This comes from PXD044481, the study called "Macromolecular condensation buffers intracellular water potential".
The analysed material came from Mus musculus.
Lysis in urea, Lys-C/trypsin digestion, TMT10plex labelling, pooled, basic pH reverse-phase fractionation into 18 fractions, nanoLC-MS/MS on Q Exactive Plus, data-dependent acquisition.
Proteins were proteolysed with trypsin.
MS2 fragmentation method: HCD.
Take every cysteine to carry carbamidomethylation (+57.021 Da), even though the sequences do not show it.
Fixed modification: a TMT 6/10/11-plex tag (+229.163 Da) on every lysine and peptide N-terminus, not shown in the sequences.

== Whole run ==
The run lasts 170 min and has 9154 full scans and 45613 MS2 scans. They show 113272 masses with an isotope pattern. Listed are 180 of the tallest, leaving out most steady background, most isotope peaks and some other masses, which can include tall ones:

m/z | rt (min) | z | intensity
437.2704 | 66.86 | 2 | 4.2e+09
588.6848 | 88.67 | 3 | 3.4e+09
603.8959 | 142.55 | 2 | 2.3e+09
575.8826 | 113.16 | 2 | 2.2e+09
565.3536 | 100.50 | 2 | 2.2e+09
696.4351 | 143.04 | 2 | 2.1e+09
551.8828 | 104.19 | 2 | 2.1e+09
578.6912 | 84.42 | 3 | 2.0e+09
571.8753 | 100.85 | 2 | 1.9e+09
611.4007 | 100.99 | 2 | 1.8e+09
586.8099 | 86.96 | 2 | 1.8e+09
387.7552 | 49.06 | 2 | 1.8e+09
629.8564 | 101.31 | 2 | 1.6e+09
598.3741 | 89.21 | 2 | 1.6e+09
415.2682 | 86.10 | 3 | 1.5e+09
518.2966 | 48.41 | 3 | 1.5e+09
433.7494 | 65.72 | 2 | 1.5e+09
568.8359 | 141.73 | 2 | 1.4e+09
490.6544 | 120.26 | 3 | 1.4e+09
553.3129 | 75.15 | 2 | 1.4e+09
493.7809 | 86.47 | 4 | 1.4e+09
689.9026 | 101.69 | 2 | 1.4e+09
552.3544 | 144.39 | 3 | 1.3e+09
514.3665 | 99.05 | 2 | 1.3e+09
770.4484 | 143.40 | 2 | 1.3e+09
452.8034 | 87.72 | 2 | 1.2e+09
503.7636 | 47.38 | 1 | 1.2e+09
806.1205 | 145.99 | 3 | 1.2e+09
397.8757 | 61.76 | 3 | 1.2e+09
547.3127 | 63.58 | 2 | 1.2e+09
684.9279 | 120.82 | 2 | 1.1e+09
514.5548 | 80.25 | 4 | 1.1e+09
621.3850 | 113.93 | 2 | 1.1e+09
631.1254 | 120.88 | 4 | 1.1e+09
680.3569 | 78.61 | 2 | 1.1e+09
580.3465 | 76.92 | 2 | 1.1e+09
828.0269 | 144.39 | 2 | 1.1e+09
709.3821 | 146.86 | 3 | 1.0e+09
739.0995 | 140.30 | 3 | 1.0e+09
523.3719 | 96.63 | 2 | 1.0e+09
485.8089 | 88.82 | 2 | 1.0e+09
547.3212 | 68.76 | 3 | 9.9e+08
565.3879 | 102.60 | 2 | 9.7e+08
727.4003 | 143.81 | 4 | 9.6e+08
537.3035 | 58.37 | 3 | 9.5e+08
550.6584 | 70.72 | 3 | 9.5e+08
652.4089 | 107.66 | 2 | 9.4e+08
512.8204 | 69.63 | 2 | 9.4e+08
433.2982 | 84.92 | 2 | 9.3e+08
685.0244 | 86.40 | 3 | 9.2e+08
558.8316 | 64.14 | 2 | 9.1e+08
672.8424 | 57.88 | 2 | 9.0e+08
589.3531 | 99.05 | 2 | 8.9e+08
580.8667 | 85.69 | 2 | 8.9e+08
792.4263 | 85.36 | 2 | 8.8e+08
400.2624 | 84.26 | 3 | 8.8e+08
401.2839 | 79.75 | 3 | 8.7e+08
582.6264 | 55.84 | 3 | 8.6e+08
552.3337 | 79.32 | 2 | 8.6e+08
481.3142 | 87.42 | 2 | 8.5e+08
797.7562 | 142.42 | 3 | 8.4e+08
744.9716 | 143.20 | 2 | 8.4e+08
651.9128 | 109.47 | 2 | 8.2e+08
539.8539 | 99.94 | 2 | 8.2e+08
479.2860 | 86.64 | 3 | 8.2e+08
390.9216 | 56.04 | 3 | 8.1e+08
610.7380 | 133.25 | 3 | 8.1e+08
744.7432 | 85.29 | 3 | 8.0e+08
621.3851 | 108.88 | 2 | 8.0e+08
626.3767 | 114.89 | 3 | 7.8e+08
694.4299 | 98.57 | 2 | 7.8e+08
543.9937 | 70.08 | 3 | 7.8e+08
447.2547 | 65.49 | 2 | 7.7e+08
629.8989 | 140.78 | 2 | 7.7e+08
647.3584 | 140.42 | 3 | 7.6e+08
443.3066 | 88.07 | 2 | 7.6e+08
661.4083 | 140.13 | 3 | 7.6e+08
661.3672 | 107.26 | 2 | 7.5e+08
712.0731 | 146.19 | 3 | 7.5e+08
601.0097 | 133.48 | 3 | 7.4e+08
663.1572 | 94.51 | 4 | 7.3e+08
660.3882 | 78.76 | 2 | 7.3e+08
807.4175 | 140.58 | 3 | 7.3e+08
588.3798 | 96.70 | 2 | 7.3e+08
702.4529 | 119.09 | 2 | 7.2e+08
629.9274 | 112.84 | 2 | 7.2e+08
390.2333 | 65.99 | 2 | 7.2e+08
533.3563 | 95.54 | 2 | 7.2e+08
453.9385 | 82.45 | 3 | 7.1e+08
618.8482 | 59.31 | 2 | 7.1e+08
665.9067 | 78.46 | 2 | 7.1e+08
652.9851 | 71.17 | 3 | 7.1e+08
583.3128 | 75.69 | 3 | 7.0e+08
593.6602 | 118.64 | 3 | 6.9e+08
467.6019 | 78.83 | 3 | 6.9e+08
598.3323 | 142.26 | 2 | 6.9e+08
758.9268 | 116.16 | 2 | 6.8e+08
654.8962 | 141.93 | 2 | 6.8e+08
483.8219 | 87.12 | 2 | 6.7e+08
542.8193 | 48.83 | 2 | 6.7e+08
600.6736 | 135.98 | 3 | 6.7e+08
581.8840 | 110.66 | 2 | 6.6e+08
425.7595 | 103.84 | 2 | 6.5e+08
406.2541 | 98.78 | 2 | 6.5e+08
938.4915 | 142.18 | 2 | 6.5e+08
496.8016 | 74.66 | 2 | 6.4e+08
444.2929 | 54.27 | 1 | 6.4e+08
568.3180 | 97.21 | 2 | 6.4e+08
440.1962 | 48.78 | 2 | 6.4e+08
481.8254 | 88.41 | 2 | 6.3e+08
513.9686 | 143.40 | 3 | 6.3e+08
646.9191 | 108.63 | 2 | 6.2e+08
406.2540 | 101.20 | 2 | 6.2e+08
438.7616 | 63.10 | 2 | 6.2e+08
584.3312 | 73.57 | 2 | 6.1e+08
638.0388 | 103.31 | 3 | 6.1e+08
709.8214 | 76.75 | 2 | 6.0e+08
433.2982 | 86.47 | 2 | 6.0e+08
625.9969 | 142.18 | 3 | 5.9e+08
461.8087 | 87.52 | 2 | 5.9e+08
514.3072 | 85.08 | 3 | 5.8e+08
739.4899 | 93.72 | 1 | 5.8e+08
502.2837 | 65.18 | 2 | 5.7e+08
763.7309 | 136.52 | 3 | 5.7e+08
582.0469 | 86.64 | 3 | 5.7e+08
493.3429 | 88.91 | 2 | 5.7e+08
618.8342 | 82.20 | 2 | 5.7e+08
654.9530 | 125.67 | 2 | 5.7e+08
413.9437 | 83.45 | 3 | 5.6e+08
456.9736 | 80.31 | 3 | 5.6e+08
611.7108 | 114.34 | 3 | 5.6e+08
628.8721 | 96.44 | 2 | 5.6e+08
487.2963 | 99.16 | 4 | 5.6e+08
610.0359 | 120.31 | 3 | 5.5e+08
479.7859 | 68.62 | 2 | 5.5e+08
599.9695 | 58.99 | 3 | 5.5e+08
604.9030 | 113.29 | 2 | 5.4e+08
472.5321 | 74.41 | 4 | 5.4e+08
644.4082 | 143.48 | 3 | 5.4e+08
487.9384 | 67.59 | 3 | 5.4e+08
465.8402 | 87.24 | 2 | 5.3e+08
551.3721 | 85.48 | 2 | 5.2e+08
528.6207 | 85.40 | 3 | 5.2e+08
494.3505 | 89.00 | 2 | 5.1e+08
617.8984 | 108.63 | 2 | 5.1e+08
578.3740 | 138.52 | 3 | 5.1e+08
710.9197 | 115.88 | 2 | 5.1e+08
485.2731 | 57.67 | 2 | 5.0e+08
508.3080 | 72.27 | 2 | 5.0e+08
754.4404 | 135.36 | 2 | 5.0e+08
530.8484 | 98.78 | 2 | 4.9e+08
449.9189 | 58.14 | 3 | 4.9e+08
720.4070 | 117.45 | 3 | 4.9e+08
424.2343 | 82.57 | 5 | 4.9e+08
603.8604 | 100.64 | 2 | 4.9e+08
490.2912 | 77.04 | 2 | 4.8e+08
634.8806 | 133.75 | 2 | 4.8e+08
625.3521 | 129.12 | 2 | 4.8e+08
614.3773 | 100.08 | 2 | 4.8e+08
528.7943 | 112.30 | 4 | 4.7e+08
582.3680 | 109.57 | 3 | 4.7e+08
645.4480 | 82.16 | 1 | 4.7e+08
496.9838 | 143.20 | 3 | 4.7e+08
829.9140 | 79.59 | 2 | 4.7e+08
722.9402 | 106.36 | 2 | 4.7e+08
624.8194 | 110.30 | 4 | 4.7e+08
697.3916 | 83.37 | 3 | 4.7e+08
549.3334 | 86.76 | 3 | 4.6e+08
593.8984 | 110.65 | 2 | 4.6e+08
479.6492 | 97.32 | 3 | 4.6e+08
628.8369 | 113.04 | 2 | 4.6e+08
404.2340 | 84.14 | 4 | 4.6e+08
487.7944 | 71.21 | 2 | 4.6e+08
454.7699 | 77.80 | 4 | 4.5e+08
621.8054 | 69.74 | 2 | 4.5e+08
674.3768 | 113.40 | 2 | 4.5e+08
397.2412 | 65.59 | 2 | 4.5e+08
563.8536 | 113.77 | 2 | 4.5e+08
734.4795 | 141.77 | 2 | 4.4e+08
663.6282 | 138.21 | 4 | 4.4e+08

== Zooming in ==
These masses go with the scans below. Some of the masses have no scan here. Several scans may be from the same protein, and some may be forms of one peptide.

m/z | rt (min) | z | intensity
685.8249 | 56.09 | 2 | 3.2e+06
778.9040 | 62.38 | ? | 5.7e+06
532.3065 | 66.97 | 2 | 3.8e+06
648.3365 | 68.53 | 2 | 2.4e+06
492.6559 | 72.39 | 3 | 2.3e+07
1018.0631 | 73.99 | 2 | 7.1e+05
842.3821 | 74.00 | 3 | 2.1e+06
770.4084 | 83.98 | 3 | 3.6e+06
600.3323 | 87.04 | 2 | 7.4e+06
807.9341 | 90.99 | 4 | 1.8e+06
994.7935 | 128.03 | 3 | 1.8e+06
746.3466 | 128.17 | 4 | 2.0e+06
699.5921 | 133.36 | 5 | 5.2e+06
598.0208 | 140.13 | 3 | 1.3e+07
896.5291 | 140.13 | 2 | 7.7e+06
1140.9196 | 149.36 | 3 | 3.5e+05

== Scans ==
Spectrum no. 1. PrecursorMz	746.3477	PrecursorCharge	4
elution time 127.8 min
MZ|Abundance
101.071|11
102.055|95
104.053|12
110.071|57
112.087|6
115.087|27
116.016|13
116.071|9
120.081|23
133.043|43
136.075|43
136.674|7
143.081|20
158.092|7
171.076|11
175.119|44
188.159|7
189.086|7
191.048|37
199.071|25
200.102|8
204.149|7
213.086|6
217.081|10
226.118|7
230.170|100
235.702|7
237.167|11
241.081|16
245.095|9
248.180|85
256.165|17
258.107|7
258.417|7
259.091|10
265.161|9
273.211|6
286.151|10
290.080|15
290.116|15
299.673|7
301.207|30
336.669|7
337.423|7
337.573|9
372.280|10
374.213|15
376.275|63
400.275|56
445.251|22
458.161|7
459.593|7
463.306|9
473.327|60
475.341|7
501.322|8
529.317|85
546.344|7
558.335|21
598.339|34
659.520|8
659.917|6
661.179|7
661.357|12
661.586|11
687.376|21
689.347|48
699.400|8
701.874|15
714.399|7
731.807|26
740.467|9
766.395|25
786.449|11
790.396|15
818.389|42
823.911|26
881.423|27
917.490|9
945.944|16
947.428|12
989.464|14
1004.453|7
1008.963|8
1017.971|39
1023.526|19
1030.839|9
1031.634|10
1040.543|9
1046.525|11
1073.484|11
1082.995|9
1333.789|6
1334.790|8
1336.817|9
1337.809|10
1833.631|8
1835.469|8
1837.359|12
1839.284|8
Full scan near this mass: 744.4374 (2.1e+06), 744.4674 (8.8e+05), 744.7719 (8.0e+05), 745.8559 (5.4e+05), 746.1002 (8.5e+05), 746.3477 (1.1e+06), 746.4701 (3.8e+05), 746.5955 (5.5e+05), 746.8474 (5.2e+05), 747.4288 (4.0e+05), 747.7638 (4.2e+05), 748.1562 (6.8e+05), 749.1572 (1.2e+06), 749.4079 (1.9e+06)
Ions assigned:
175.119 → y1
374.213 → y3
445.251 → y4
558.335 → y5
687.376 → y6
786.449 → y7
917.490 → y8
1046.525 → y9
701.874 → y12++
766.395 → y13++
823.911 → y14++
881.423 → y15++
945.944 → y16++
989.464 → y17++
1017.971 → y18++
301.207 → b1
400.275 → b2
529.317 → b3
689.347 → b4
818.389 → b5
947.428 → b6
1004.453 → b7
158.092 → y1-NH3
286.151 → y2-NH3
1008.963 → y18-H2O++
1073.484 → b8-H2O
273.211 → a1
372.280 → a2
501.322 → a3
661.357 → a4
790.396 → a5
256.165 → int LAA
101.071 → immonium Q
102.055 → immonium E
104.053 → immonium M
112.087 → immonium R-NH3
133.043 → immonium C(cam)
230.170 → intact tag
Peptide call: AVECEEGSEDDESLREMVELAAQR selected as M+1
Probability: 99%

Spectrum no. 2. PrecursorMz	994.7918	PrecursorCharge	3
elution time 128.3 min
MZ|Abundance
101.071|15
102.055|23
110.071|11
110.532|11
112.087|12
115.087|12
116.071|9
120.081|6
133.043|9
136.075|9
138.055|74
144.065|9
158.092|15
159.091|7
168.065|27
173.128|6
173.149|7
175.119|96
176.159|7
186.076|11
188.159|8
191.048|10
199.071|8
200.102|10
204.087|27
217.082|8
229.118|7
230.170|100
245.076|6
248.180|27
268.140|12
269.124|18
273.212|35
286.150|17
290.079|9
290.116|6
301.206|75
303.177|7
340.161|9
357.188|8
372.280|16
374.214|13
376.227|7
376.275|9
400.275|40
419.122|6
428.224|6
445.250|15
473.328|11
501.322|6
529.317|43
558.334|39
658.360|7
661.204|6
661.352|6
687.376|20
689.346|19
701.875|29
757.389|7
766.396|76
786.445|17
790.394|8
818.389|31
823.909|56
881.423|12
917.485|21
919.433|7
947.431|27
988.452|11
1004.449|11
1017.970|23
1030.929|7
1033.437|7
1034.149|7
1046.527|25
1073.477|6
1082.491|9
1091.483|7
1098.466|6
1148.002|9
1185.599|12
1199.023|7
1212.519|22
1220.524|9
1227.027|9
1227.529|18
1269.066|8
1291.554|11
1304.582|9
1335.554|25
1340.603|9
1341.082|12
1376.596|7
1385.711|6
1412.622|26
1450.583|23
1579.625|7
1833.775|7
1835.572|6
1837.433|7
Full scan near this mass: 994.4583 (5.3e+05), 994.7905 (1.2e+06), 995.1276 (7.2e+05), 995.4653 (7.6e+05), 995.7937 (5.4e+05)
Ions assigned:
175.119 → y1
303.177 → y2
374.214 → y3
445.250 → y4
558.334 → y5
687.376 → y6
786.445 → y7
917.485 → y8
1046.527 → y9
658.360 → y11++
701.875 → y12++
766.396 → y13++
823.909 → y14++
881.423 → y15++
1017.970 → y18++
1082.491 → y19++
1227.027 → y21++
1291.554 → y22++
1341.082 → y23++
301.206 → b1
400.275 → b2
529.317 → b3
689.346 → b4
818.389 → b5
947.431 → b6
1004.449 → b7
1091.483 → b8
1220.524 → b9
1335.554 → b10
1450.583 → b11
1579.625 → b12
1098.466 → b17++
1148.002 → b18++
1212.519 → b19++
1269.066 → b20++
1304.582 → b21++
158.092 → y1-NH3
286.150 → y2-NH3
357.188 → y3-NH3
428.224 → y4-NH3
1185.599 → y10-NH3
1385.711 → y12-NH3
757.389 → y13-H2O++
1073.477 → b8-H2O
273.212 → a1
372.280 → a2
501.322 → a3
661.352 → a4
790.394 → a5
919.433 → a6
988.452 → prec-H2O+++
199.071 → int SE-H2O
200.102 → int AQ
217.082 → int SE
229.118 → int VE
245.076 → int ED
290.079 → int EC
419.122 → int ECE
101.071 → immonium Q
102.055 → immonium E
112.087 → immonium R-NH3
133.043 → immonium C(cam)
230.170 → intact tag
1227.529 → y21++ iso1
Peptide call: AVECEEGSEDDESLREMVELAAQR selected as M+1
Probability: 99%

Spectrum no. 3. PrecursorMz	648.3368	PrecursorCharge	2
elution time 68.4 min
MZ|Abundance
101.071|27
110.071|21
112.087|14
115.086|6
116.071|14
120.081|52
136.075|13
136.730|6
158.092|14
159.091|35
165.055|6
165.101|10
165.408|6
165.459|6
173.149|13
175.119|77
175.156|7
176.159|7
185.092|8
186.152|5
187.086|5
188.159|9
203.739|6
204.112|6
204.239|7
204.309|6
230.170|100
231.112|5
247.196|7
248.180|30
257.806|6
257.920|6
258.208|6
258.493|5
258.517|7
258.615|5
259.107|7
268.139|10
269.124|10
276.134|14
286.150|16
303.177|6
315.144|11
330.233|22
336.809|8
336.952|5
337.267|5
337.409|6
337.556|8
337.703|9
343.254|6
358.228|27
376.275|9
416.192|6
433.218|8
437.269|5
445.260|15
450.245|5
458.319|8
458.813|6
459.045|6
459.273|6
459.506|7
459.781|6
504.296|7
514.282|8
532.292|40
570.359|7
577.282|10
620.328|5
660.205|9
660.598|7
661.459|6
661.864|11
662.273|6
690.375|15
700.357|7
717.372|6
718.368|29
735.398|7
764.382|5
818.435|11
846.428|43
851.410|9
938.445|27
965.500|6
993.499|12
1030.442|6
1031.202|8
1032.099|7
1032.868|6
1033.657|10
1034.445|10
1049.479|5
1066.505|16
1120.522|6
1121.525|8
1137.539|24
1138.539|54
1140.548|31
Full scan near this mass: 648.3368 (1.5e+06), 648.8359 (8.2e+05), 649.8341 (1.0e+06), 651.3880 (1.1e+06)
Ions assigned:
175.119 → y1
303.177 → y2
450.245 → y3
764.382 → y5
851.410 → y6
938.445 → y7
358.228 → b1
445.260 → b2
532.292 → b3
718.368 → b4
846.428 → b5
993.499 → b6
158.092 → y1-NH3
286.150 → y2-NH3
433.218 → y3-NH3
514.282 → b3-H2O
700.357 → b4-H2O
330.233 → a1
504.296 → a3
690.375 → a4
818.435 → a5
965.500 → a6
101.071 → immonium Q
112.087 → immonium R-NH3
120.081 → immonium F
159.091 → immonium W
230.170 → intact tag
Peptide call: QSSWQFQR
Probability: 99%

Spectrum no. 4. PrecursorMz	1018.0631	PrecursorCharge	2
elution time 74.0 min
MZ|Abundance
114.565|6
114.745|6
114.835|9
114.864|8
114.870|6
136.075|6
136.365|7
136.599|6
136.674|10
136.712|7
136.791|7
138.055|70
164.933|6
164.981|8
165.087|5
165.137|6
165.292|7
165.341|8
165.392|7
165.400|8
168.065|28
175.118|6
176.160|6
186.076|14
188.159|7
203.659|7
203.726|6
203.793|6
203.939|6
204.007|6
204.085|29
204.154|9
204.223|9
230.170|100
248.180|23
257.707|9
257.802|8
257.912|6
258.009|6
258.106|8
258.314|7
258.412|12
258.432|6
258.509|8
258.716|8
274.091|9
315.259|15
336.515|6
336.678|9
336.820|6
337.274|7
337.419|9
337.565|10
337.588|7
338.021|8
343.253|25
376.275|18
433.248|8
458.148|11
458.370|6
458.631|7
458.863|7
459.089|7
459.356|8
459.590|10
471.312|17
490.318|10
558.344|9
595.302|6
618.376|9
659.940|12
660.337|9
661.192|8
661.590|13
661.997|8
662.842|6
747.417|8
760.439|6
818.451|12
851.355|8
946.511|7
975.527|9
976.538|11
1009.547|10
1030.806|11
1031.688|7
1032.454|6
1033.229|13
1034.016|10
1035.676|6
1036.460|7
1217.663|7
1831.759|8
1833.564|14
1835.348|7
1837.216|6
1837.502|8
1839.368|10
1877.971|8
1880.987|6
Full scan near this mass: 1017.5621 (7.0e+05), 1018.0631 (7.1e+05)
Ions assigned:
376.275 → y1
490.318 → y2
618.376 → y3
747.417 → y4
818.451 → y5
946.511 → y6
343.253 → b1
471.312 → b2
558.344 → b3
760.439 → b5
975.527 → b7
315.259 → a1
230.170 → intact tag
976.538 → b7 iso1
Peptide call: LQSTTSQLQAEQNK selected as M+1
Probability: 90%

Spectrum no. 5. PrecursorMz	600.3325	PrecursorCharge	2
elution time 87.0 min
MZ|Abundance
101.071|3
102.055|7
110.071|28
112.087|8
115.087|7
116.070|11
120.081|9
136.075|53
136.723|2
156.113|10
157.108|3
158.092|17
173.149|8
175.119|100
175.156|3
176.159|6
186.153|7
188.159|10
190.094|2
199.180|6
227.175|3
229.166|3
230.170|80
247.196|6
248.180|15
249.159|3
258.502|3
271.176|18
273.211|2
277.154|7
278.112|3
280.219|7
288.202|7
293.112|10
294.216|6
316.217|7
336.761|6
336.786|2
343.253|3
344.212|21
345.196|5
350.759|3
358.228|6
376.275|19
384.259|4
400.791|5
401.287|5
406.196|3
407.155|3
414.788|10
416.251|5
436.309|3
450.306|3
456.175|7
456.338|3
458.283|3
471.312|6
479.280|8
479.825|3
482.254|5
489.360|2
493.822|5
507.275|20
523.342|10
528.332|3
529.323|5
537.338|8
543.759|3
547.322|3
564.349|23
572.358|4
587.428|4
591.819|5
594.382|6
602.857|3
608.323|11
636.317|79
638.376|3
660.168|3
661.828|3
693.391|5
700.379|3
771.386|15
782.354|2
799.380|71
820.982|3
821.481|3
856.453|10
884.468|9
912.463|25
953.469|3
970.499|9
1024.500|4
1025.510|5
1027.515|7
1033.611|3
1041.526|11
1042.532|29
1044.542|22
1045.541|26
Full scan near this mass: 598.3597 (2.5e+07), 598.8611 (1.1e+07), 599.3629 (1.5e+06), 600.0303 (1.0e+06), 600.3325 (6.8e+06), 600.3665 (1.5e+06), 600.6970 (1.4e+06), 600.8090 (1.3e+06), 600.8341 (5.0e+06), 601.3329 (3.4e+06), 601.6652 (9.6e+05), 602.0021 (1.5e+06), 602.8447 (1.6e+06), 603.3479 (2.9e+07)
Ions assigned:
175.119 → y1
288.202 → y2
401.287 → y3
564.349 → y4
693.391 → y5
856.453 → y6
344.212 → b1
507.275 → b2
636.317 → b3
799.380 → b4
912.463 → b5
157.108 → y1-H2O
158.092 → y1-NH3
271.176 → y2-NH3
384.259 → y3-NH3
547.322 → y4-NH3
782.354 → b4-NH3
316.217 → a1
479.280 → a2
608.323 → a3
771.386 → a4
884.468 → a5
591.819 → prec-NH3++
199.180 → int LI-CO
227.175 → int LI
249.159 → int YL-CO
277.154 → int YL
293.112 → int YE
406.196 → int EYL
456.175 → int YEY
102.055 → immonium E
112.087 → immonium R-NH3
136.075 → immonium Y
230.170 → intact tag
Peptide call: NYEYLIR
Probability: 99%

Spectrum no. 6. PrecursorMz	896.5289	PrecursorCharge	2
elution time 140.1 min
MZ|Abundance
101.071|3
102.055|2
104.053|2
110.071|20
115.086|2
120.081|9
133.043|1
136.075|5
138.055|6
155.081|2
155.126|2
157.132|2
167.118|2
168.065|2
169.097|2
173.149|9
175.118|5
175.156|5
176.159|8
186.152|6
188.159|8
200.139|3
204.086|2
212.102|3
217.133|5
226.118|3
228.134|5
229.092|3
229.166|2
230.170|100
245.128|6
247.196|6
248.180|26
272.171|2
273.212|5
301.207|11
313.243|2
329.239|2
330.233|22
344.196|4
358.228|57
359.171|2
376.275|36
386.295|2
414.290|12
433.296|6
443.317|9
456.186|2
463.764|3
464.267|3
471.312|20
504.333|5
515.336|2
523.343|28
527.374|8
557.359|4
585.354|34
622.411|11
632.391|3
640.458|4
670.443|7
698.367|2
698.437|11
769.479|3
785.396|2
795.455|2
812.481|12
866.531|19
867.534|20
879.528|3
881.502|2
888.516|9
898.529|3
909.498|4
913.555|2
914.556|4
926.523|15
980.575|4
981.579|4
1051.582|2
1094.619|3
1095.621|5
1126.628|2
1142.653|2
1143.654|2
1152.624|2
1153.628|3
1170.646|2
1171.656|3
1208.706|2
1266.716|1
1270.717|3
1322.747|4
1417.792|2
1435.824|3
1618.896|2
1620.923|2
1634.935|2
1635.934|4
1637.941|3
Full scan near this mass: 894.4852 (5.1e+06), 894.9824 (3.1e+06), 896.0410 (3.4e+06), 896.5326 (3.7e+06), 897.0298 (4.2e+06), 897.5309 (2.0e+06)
Ions assigned:
376.275 → y1
523.343 → y2
622.411 → y3
769.479 → y4
866.531 → y5
980.575 → y6
1094.619 → y7
358.228 → b1
471.312 → b2
585.354 → b3
698.437 → b4
812.481 → b5
926.523 → b6
1170.646 → b8
1417.792 → y10-NH3
795.455 → b5-NH3
909.498 → b6-NH3
1152.624 → b8-H2O
1153.628 → b8-NH3
330.233 → a1
443.317 → a2
557.359 → a3
670.443 → a4
898.529 → a6
1142.653 → a8
200.139 → int IN-CO
212.102 → int NP
217.133 → int PF-CO
228.134 → int IN
229.092 → int NN
245.128 → int PF
344.196 → int PFV
359.171 → int NPF
101.071 → immonium Q
120.081 → immonium F
230.170 → intact tag
867.534 → y5 iso1
981.579 → y6 iso1
Peptide call: QININNPFVFK
Probability: 99%

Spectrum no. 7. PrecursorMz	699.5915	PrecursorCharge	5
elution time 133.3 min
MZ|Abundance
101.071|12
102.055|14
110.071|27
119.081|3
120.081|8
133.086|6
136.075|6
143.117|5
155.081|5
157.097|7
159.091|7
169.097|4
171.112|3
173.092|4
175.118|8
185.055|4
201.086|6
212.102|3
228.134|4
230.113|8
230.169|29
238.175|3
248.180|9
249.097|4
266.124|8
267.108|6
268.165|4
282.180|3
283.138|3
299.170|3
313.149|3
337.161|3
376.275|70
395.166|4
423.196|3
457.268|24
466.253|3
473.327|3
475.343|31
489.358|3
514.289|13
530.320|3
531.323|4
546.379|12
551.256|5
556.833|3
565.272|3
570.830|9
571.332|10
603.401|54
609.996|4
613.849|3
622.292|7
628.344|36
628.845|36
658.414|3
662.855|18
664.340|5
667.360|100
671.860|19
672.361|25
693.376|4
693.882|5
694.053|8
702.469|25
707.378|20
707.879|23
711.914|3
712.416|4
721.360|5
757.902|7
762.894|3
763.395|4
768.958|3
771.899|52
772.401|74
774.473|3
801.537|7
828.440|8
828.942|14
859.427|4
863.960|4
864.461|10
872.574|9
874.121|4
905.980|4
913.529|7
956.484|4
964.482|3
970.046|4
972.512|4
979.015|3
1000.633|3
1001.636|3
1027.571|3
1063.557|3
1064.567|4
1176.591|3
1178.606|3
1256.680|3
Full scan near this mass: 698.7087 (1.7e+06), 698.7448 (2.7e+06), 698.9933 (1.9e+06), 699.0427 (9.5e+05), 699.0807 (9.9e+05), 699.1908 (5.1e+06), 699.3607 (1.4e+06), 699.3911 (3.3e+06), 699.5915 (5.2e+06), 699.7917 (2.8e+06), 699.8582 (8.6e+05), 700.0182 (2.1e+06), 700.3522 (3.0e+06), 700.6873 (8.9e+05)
Ions assigned:
376.275 → y1
475.343 → y2
238.175 → y2++
546.379 → y3
603.401 → y4
702.469 → y5
801.537 → y6
872.574 → y7
1000.633 → y8
711.914 → y12++
913.529 → b6
457.268 → b6++
1027.571 → b8
514.289 → b8++
570.830 → b9++
628.344 → b10++
671.860 → b11++
707.378 → b12++
771.899 → b13++
828.440 → b14++
863.960 → b15++
1063.557 → b19++
662.855 → b11-H2O++
762.894 → b13-H2O++
143.117 → int VA-CO
155.081 → int AT-H2O
157.097 → int GV
171.112 → int VA
173.092 → int AT
201.086 → int AE
212.102 → int TQ-H2O
228.134 → int GGL
230.113 → int TQ
249.097 → int EH-H2O
266.124 → int HQ
267.108 → int EH
299.170 → int QLG
337.161 → int HQA
395.166 → int EHQ
423.196 → int GVEH
101.071 → immonium Q
102.055 → immonium E
110.071 → immonium H
230.169 → intact tag
571.332 → b9++ iso1
628.845 → b10++ iso1
672.361 → b11++ iso1
707.879 → b12++ iso1
712.416 → y12++ iso1
763.395 → b13-H2O++ iso1
772.401 → b13++ iso1
828.942 → b14++ iso1
864.461 → b15++ iso1
1001.636 → y8 iso1
Peptide call: RLEVADGGLDSAELATQLGVEHQAVVGAVK selected as M+3
Probability: 98%

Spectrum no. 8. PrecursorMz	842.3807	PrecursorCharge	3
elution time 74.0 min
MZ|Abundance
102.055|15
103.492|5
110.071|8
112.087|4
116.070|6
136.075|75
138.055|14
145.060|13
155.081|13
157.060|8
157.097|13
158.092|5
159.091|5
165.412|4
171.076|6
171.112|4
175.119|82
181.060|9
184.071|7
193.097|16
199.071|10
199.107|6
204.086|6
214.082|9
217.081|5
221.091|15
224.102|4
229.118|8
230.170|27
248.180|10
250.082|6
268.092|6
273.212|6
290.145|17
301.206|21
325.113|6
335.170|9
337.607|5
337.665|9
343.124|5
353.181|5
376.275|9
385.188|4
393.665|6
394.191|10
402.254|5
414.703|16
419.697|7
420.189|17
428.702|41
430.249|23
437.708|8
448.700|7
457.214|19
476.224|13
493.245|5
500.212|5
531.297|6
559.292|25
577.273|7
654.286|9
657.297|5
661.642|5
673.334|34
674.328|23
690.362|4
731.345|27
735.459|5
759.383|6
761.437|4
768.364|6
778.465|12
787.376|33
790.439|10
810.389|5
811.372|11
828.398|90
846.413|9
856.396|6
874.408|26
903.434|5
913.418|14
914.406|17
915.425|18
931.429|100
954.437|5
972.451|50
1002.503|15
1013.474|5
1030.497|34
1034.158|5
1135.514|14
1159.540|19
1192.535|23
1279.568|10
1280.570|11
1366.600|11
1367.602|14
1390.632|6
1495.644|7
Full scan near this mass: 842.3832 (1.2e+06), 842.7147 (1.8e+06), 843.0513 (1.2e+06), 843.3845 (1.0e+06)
Ions assigned:
175.119 → y1
290.145 → y2
476.224 → y3
577.273 → y4
674.328 → y5
337.665 → y5++
731.345 → y6
828.398 → y7
414.703 → y7++
915.425 → y8
972.451 → y9
1135.514 → y10
1192.535 → y11
1279.568 → y12
1366.600 → y13
1495.644 → y14
301.206 → b1
430.249 → b2
559.292 → b3
673.334 → b4
787.376 → b5
874.408 → b6
931.429 → b7
1030.497 → b8
1159.540 → b9
1390.632 → b12
158.092 → y1-NH3
657.297 → y5-NH3
810.389 → y7-H2O
811.372 → y7-NH3
954.437 → y9-H2O
856.396 → b6-H2O
913.418 → b7-H2O
914.406 → b7-NH3
1013.474 → b8-NH3
273.212 → a1
402.254 → a2
531.297 → a3
759.383 → a5
846.413 → a6
903.434 → a7
1002.503 → a8
145.060 → int SG
155.081 → int PG
157.097 → int GV
171.112 → int PT-CO
193.097 → int GY-CO
199.071 → int ES-H2O
199.107 → int PT
217.081 → int ES
221.091 → int GY
229.118 → int VE
353.181 → int PGPT
385.188 → int PTW
500.212 → int PTWD
654.286 → int PGPTWD
102.055 → immonium E
112.087 → immonium R-NH3
136.075 → immonium Y
159.091 → immonium W
230.170 → intact tag
1280.570 → y12 iso1
1367.602 → y13 iso1
Peptide call: AEENNSGVESSGYGSPGPTWDR
Probability: 99%

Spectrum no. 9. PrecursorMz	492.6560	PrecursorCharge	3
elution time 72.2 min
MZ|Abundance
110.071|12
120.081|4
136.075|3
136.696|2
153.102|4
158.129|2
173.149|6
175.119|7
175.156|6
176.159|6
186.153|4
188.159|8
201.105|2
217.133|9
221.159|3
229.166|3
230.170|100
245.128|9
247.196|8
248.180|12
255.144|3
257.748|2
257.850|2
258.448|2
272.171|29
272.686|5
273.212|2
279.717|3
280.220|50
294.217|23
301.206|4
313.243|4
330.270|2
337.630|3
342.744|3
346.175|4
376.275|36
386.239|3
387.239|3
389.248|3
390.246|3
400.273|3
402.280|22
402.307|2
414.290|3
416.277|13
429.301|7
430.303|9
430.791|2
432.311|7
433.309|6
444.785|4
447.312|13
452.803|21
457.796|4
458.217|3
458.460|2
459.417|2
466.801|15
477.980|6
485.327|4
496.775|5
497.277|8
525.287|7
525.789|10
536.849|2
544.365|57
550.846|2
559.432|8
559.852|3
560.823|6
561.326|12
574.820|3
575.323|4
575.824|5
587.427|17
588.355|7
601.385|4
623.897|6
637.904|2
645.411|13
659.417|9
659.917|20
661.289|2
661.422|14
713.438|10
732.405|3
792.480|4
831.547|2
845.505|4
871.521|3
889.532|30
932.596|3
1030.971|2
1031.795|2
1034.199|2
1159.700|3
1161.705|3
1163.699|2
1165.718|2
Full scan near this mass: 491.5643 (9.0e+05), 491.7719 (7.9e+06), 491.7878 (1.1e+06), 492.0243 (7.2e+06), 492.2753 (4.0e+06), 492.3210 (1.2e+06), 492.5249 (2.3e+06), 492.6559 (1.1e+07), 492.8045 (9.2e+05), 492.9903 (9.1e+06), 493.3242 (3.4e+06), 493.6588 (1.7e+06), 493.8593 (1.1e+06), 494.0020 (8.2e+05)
Ions assigned:
376.275 → y1
447.312 → y2
544.365 → y3
272.686 → y3++
645.411 → y4
792.480 → y5
889.532 → y6
587.427 → b1
294.217 → b1++
342.744 → b2++
831.547 → b3
416.277 → b3++
932.596 → b4
466.801 → b4++
550.846 → b6++
429.301 → y2-H2O
871.521 → y6-H2O
457.796 → b4-H2O++
559.432 → a1
346.175 → int PFT
120.081 → immonium F
230.170 → intact tag
Peptide call: KPFTPAK
Probability: 99%

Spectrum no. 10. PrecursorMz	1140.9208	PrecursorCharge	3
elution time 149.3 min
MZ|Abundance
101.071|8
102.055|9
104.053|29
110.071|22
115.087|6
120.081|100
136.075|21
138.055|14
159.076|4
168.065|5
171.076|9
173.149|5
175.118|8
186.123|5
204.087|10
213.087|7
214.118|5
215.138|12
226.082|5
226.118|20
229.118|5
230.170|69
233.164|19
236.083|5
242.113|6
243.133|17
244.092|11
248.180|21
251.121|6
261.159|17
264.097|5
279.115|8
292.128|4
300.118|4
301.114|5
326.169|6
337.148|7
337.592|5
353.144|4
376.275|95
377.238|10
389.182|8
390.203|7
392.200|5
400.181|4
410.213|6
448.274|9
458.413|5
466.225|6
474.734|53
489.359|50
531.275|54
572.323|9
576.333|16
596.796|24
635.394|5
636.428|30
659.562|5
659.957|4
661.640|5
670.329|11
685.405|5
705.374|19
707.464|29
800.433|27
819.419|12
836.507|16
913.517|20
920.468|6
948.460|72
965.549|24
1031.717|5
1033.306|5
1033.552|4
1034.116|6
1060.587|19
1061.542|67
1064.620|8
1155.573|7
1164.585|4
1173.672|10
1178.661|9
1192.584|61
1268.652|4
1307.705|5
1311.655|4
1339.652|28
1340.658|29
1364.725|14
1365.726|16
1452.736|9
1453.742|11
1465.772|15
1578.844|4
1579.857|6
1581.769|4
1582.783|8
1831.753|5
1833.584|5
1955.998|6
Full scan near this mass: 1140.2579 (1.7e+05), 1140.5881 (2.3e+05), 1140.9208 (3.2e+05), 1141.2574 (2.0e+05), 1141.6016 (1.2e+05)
Ions assigned:
376.275 → y1
489.359 → y2
636.428 → y3
707.464 → y4
836.507 → y5
965.549 → y6
1064.620 → y7
1178.661 → y8
1307.705 → y9
1364.725 → y10
1465.772 → y11
1578.844 → y12
377.238 → b1
448.274 → b2
576.333 → b3
705.374 → b4
819.419 → b5
948.460 → b6
1061.542 → b7
1192.584 → b8
1339.652 → b9
1452.736 → b10
1581.769 → b11
920.468 → a6
1033.552 → a7
1164.585 → a8
1311.655 → a9
159.076 → int SA
186.123 → int NV-CO
214.118 → int NV
215.138 → int LT
226.082 → int EN-H2O
229.118 → int VE
233.164 → int FL-CO
243.133 → int EL
244.092 → int EN
251.121 → int MF-CO
261.159 → int FL
279.115 → int MF
301.114 → int GEN
390.203 → int FLE
392.200 → int LMF
400.181 → int GENV
101.071 → immonium Q
102.055 → immonium E
104.053 → immonium M
120.081 → immonium F
230.170 → intact tag
1340.658 → b9 iso1
1365.726 → y10 iso1
1453.742 → b10 iso1
1579.857 → y12 iso1
1582.783 → b11 iso1
Peptide call: FAQENELMFLETSALTGENVEEAFLK selected as M+2
Probability: 90%

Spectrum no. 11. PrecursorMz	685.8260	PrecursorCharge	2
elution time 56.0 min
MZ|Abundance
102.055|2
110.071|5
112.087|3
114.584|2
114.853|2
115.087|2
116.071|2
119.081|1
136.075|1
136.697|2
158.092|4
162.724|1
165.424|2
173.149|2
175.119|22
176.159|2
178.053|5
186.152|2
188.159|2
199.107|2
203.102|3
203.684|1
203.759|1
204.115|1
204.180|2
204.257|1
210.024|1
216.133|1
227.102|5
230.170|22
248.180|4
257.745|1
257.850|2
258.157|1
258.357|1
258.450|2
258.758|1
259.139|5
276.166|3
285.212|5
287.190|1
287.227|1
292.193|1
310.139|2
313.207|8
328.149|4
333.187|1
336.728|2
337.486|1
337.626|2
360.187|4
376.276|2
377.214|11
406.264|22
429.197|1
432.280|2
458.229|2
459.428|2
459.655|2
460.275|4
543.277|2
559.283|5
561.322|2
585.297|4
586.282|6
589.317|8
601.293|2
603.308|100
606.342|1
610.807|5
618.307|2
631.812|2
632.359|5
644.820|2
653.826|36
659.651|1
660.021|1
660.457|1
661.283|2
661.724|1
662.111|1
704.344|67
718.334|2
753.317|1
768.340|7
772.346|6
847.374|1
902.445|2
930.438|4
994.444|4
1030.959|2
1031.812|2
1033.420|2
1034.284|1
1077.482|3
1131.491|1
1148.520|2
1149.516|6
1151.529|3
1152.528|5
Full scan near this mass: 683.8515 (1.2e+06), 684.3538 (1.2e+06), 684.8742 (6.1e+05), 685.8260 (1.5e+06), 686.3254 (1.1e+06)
Ions assigned:
175.119 → y1
276.166 → y2
377.214 → y3
603.308 → y5
718.334 → y6
847.374 → y7
768.340 → b4
994.444 → b6
158.092 → y1-NH3
258.157 → y2-H2O
259.139 → y2-NH3
360.187 → y3-NH3
585.297 → y5-H2O
586.282 → y5-NH3
460.275 → b2-CH4SO
589.317 → b3-CH4SO
704.344 → b4-CH4SO
930.438 → b6-CH4SO
1077.482 → b7-H2O
653.826 → prec-CH4SO++
310.139 → int PET-H2O
328.149 → int PET
429.197 → int PETT
102.055 → immonium E
112.087 → immonium R-NH3
230.170 → intact tag
Peptide call: M(ox)FEDPETTR
Probability: 99%

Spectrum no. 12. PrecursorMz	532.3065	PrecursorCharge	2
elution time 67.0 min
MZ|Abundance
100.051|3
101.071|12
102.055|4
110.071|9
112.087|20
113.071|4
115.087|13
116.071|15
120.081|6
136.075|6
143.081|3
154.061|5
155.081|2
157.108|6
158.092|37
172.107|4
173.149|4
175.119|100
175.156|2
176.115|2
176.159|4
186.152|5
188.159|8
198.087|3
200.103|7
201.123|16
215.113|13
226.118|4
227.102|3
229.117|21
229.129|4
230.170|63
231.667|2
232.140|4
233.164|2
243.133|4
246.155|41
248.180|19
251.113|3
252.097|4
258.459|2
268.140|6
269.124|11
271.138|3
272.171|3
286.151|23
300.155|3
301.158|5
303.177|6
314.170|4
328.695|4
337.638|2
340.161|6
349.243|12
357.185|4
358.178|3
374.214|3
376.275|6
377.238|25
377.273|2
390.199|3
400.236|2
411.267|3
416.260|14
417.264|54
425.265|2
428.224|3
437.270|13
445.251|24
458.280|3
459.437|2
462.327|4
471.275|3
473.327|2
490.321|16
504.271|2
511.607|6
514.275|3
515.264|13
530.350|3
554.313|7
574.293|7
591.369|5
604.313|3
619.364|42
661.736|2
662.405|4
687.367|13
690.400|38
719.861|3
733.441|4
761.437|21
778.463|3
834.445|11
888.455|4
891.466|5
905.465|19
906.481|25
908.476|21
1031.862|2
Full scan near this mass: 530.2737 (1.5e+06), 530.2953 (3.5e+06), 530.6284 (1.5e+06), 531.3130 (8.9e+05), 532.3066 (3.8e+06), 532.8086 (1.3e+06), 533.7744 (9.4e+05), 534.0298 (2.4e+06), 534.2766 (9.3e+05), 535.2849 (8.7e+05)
Ions assigned:
175.119 → y1
303.177 → y2
374.214 → y3
445.251 → y4
574.293 → y5
377.238 → b1
490.321 → b2
619.364 → b3
690.400 → b4
761.437 → b5
157.108 → y1-H2O
158.092 → y1-NH3
286.151 → y2-NH3
357.185 → y3-NH3
428.224 → y4-NH3
349.243 → a1
462.327 → a2
591.369 → a3
662.405 → a4
733.441 → a5
271.138 → int AAQ
314.170 → int IEA
101.071 → immonium Q
102.055 → immonium E
112.087 → immonium R-NH3
120.081 → immonium F
230.170 → intact tag
Peptide call: FIEAAQR
Probability: 99%

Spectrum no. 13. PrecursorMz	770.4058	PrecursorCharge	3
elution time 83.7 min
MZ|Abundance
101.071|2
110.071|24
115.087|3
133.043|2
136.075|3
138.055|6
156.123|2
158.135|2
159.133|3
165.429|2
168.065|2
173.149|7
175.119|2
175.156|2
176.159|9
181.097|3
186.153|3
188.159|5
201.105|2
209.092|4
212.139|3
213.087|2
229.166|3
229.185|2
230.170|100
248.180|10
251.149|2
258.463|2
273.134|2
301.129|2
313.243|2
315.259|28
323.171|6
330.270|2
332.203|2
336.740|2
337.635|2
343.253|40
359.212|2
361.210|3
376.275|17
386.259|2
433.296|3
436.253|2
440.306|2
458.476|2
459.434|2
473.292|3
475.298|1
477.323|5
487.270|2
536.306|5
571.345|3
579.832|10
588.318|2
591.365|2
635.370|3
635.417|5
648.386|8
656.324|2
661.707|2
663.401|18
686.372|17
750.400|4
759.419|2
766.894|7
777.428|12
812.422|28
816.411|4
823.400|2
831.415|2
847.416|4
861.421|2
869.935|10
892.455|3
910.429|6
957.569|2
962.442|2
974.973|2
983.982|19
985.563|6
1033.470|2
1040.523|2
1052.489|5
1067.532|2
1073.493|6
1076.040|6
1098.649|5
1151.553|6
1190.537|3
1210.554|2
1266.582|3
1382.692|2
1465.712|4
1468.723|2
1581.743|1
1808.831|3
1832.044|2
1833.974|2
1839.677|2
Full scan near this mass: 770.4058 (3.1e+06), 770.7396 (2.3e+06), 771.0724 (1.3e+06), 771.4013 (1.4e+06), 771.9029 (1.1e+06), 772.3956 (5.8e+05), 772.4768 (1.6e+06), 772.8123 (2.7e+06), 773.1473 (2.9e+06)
Ions assigned:
376.275 → y1
477.323 → y2
591.365 → y3
648.386 → y4
777.428 → y5
892.455 → y6
1052.489 → y7
1151.553 → y8
1266.582 → y9
812.422 → y10++
869.935 → y11++
983.982 → y13++
656.324 → y13+++
343.253 → b1
440.306 → b2
571.345 → b3
686.372 → b4
579.832 → b6++
766.894 → b9++
831.415 → b10++
759.419 → y5-H2O
861.421 → y11-NH3++
974.973 → y13-H2O++
315.259 → a1
588.318 → int N(deam)KD
816.411 → int PMN(deam)KD
133.043 → immonium C(cam)
230.170 → intact tag
Peptide call: LPMN(deam)KDVCDEGNTK
Probability: 99%

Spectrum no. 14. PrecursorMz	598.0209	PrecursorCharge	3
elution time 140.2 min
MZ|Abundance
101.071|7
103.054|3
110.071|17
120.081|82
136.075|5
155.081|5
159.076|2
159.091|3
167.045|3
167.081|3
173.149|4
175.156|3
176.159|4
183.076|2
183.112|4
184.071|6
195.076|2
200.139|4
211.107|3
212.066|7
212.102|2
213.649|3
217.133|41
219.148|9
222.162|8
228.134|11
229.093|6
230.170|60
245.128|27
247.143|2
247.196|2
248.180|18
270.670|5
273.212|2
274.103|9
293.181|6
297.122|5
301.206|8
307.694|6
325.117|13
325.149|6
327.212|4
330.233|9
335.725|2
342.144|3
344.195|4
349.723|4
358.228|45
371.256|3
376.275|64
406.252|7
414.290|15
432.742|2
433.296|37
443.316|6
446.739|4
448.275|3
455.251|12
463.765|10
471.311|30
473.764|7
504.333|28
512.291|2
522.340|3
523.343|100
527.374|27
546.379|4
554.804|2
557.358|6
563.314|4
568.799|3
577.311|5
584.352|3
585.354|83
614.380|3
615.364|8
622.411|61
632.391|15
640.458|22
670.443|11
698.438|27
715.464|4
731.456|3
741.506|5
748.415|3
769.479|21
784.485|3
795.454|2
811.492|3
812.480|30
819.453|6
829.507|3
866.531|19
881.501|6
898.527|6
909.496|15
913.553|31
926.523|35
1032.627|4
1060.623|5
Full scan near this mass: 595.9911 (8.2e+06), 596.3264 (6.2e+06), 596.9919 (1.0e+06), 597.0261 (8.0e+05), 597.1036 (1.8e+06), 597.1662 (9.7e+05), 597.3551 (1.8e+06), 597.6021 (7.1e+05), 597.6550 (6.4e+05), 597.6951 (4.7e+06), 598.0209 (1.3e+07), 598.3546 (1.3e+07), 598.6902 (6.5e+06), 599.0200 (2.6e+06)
Same neutral mass as scan 6, in a different charge state and at about the same time. The peaks in common include that scan's b4, b5, b6, y1, y2, y3, y4 and y5.
Ions assigned:
376.275 → y1
523.343 → y2
622.411 → y3
769.479 → y4
866.531 → y5
358.228 → b1
471.311 → b2
585.354 → b3
698.438 → b4
812.480 → b5
926.523 → b6
795.454 → b5-NH3
909.496 → b6-NH3
330.233 → a1
443.316 → a2
557.358 → a3
670.443 → a4
784.485 → a5
898.527 → a6
200.139 → int IN-CO
212.102 → int NP
217.133 → int PF-CO
219.148 → int FV-CO
228.134 → int IN
229.093 → int NN
245.128 → int PF
247.143 → int FV
344.195 → int PFV
101.071 → immonium Q
120.081 → immonium F
230.170 → intact tag
Peptide call: QININNPFVFK
Probability: 99%

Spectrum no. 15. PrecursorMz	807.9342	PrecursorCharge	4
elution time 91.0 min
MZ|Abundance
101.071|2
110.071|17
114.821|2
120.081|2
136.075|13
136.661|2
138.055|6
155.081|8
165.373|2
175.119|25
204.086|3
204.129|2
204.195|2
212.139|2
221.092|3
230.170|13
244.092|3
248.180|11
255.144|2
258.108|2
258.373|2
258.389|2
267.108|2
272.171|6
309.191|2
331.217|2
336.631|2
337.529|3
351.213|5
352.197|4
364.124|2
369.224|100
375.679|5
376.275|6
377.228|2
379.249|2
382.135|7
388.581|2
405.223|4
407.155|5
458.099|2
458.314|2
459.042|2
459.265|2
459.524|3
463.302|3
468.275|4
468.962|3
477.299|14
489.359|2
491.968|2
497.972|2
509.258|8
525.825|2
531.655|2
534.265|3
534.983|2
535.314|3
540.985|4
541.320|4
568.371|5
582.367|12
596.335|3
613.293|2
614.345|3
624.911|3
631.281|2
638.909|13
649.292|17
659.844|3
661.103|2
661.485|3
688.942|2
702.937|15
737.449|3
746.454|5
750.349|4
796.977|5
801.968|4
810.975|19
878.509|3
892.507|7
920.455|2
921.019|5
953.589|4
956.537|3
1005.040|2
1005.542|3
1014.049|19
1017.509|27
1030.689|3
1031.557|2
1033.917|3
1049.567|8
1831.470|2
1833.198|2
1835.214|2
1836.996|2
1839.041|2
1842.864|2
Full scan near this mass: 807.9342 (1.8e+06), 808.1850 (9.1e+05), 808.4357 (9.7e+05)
Ions assigned:
175.119 → y1
272.171 → y2
369.224 → y3
613.293 → y5
750.349 → y6
375.679 → y6++
920.455 → y8
1017.509 → y9
509.258 → y9++
331.217 → b1
468.275 → b2
596.335 → b3
953.589 → b4
477.299 → b4++
525.825 → b5++
582.367 → b6++
388.581 → b6+++
638.909 → b7++
702.937 → b8++
468.962 → b8+++
746.454 → b9++
497.972 → b9+++
810.975 → b10++
540.985 → b10+++
892.507 → b11++
921.019 → b12++
614.345 → b12+++
956.537 → b13++
1014.049 → b14++
1049.567 → b15++
255.144 → y2-NH3
351.213 → y3-H2O
352.197 → y3-NH3
737.449 → b9-H2O++
801.968 → b10-H2O++
1005.040 → b14-H2O++
1005.542 → b14-NH3++
155.081 → int PG
221.092 → int YG
244.092 → int GAD
258.108 → int ADA
267.108 → int HE
364.124 → int HED-H2O
382.135 → int HED
405.223 → int PGIH
407.155 → int YGAD
534.265 → int PGIHE
649.292 → int PGIHED
101.071 → immonium Q
110.071 → immonium H
136.075 → immonium Y
230.170 → intact tag
541.320 → b10+++ iso1
Peptide call: THQKPIIQSEYGADAIPGIHEDPPR selected as M+1
Probability: 99%

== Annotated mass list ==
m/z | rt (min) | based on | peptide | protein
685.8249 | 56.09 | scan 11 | M(ox)FEDPETTR | Eif3e
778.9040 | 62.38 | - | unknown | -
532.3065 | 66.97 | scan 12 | FIEAAQR | Cops4
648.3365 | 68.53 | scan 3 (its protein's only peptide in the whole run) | QSSWQFQR | Filip1l (rests on one peptide)
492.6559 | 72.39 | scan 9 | KPFTPAK | Farsa
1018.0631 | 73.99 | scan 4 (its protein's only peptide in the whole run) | LQSTTSQLQAEQNK selected as M+1 | Filip1l (rests on one peptide)
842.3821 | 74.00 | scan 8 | AEENNSGVESSGYGSPGPTWDR | Dhx9
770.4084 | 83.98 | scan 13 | LPMN(deam)KDVCDEGNTK | GC of Bos taurus, a contaminant
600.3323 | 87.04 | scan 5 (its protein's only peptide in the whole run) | NYEYLIR | Tcf25 (rests on one peptide)
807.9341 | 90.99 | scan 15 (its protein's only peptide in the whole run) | THQKPIIQSEYGADAIPGIHEDPPR selected as M+1 | Gusb (rests on one peptide)
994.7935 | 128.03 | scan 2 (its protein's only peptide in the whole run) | AVECEEGSEDDESLREMVELAAQR selected as M+1 | Cpsf3 (rests on one peptide)
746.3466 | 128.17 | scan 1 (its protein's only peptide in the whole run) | AVECEEGSEDDESLREMVELAAQR selected as M+1 | Cpsf3 (rests on one peptide)
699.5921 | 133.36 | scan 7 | RLEVADGGLDSAELATQLGVEHQAVVGAVK selected as M+3 | Farsa
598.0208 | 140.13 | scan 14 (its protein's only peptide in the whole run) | QININNPFVFK | Cpsf3 (rests on one peptide)
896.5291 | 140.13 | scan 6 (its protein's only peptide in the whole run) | QININNPFVFK | Cpsf3 (rests on one peptide)
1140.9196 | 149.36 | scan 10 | FAQENELMFLETSALTGENVEEAFLK selected as M+2 | -

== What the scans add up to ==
- Scans 1, 2, 6 and 14: 2 peptides of Cleavage and polyadenylation specificity factor subunit 3 (Cpsf3, Q9QXK7). These scans cover residues 296-306 and 652-675 of its 684 residues.
- Scans 3 and 4: 2 peptides of Filamin A-interacting protein 1-like (Filip1l, Q6P6L0). These scans cover residues 516-529 and 1037-1044 of its 1131 residues.
- Scans 7 and 9: 2 peptides of Phenylalanine--tRNA ligase alpha subunit (Farsa, Q8C0C7). These scans cover residues 13-42 and 343-349 of its 508 residues.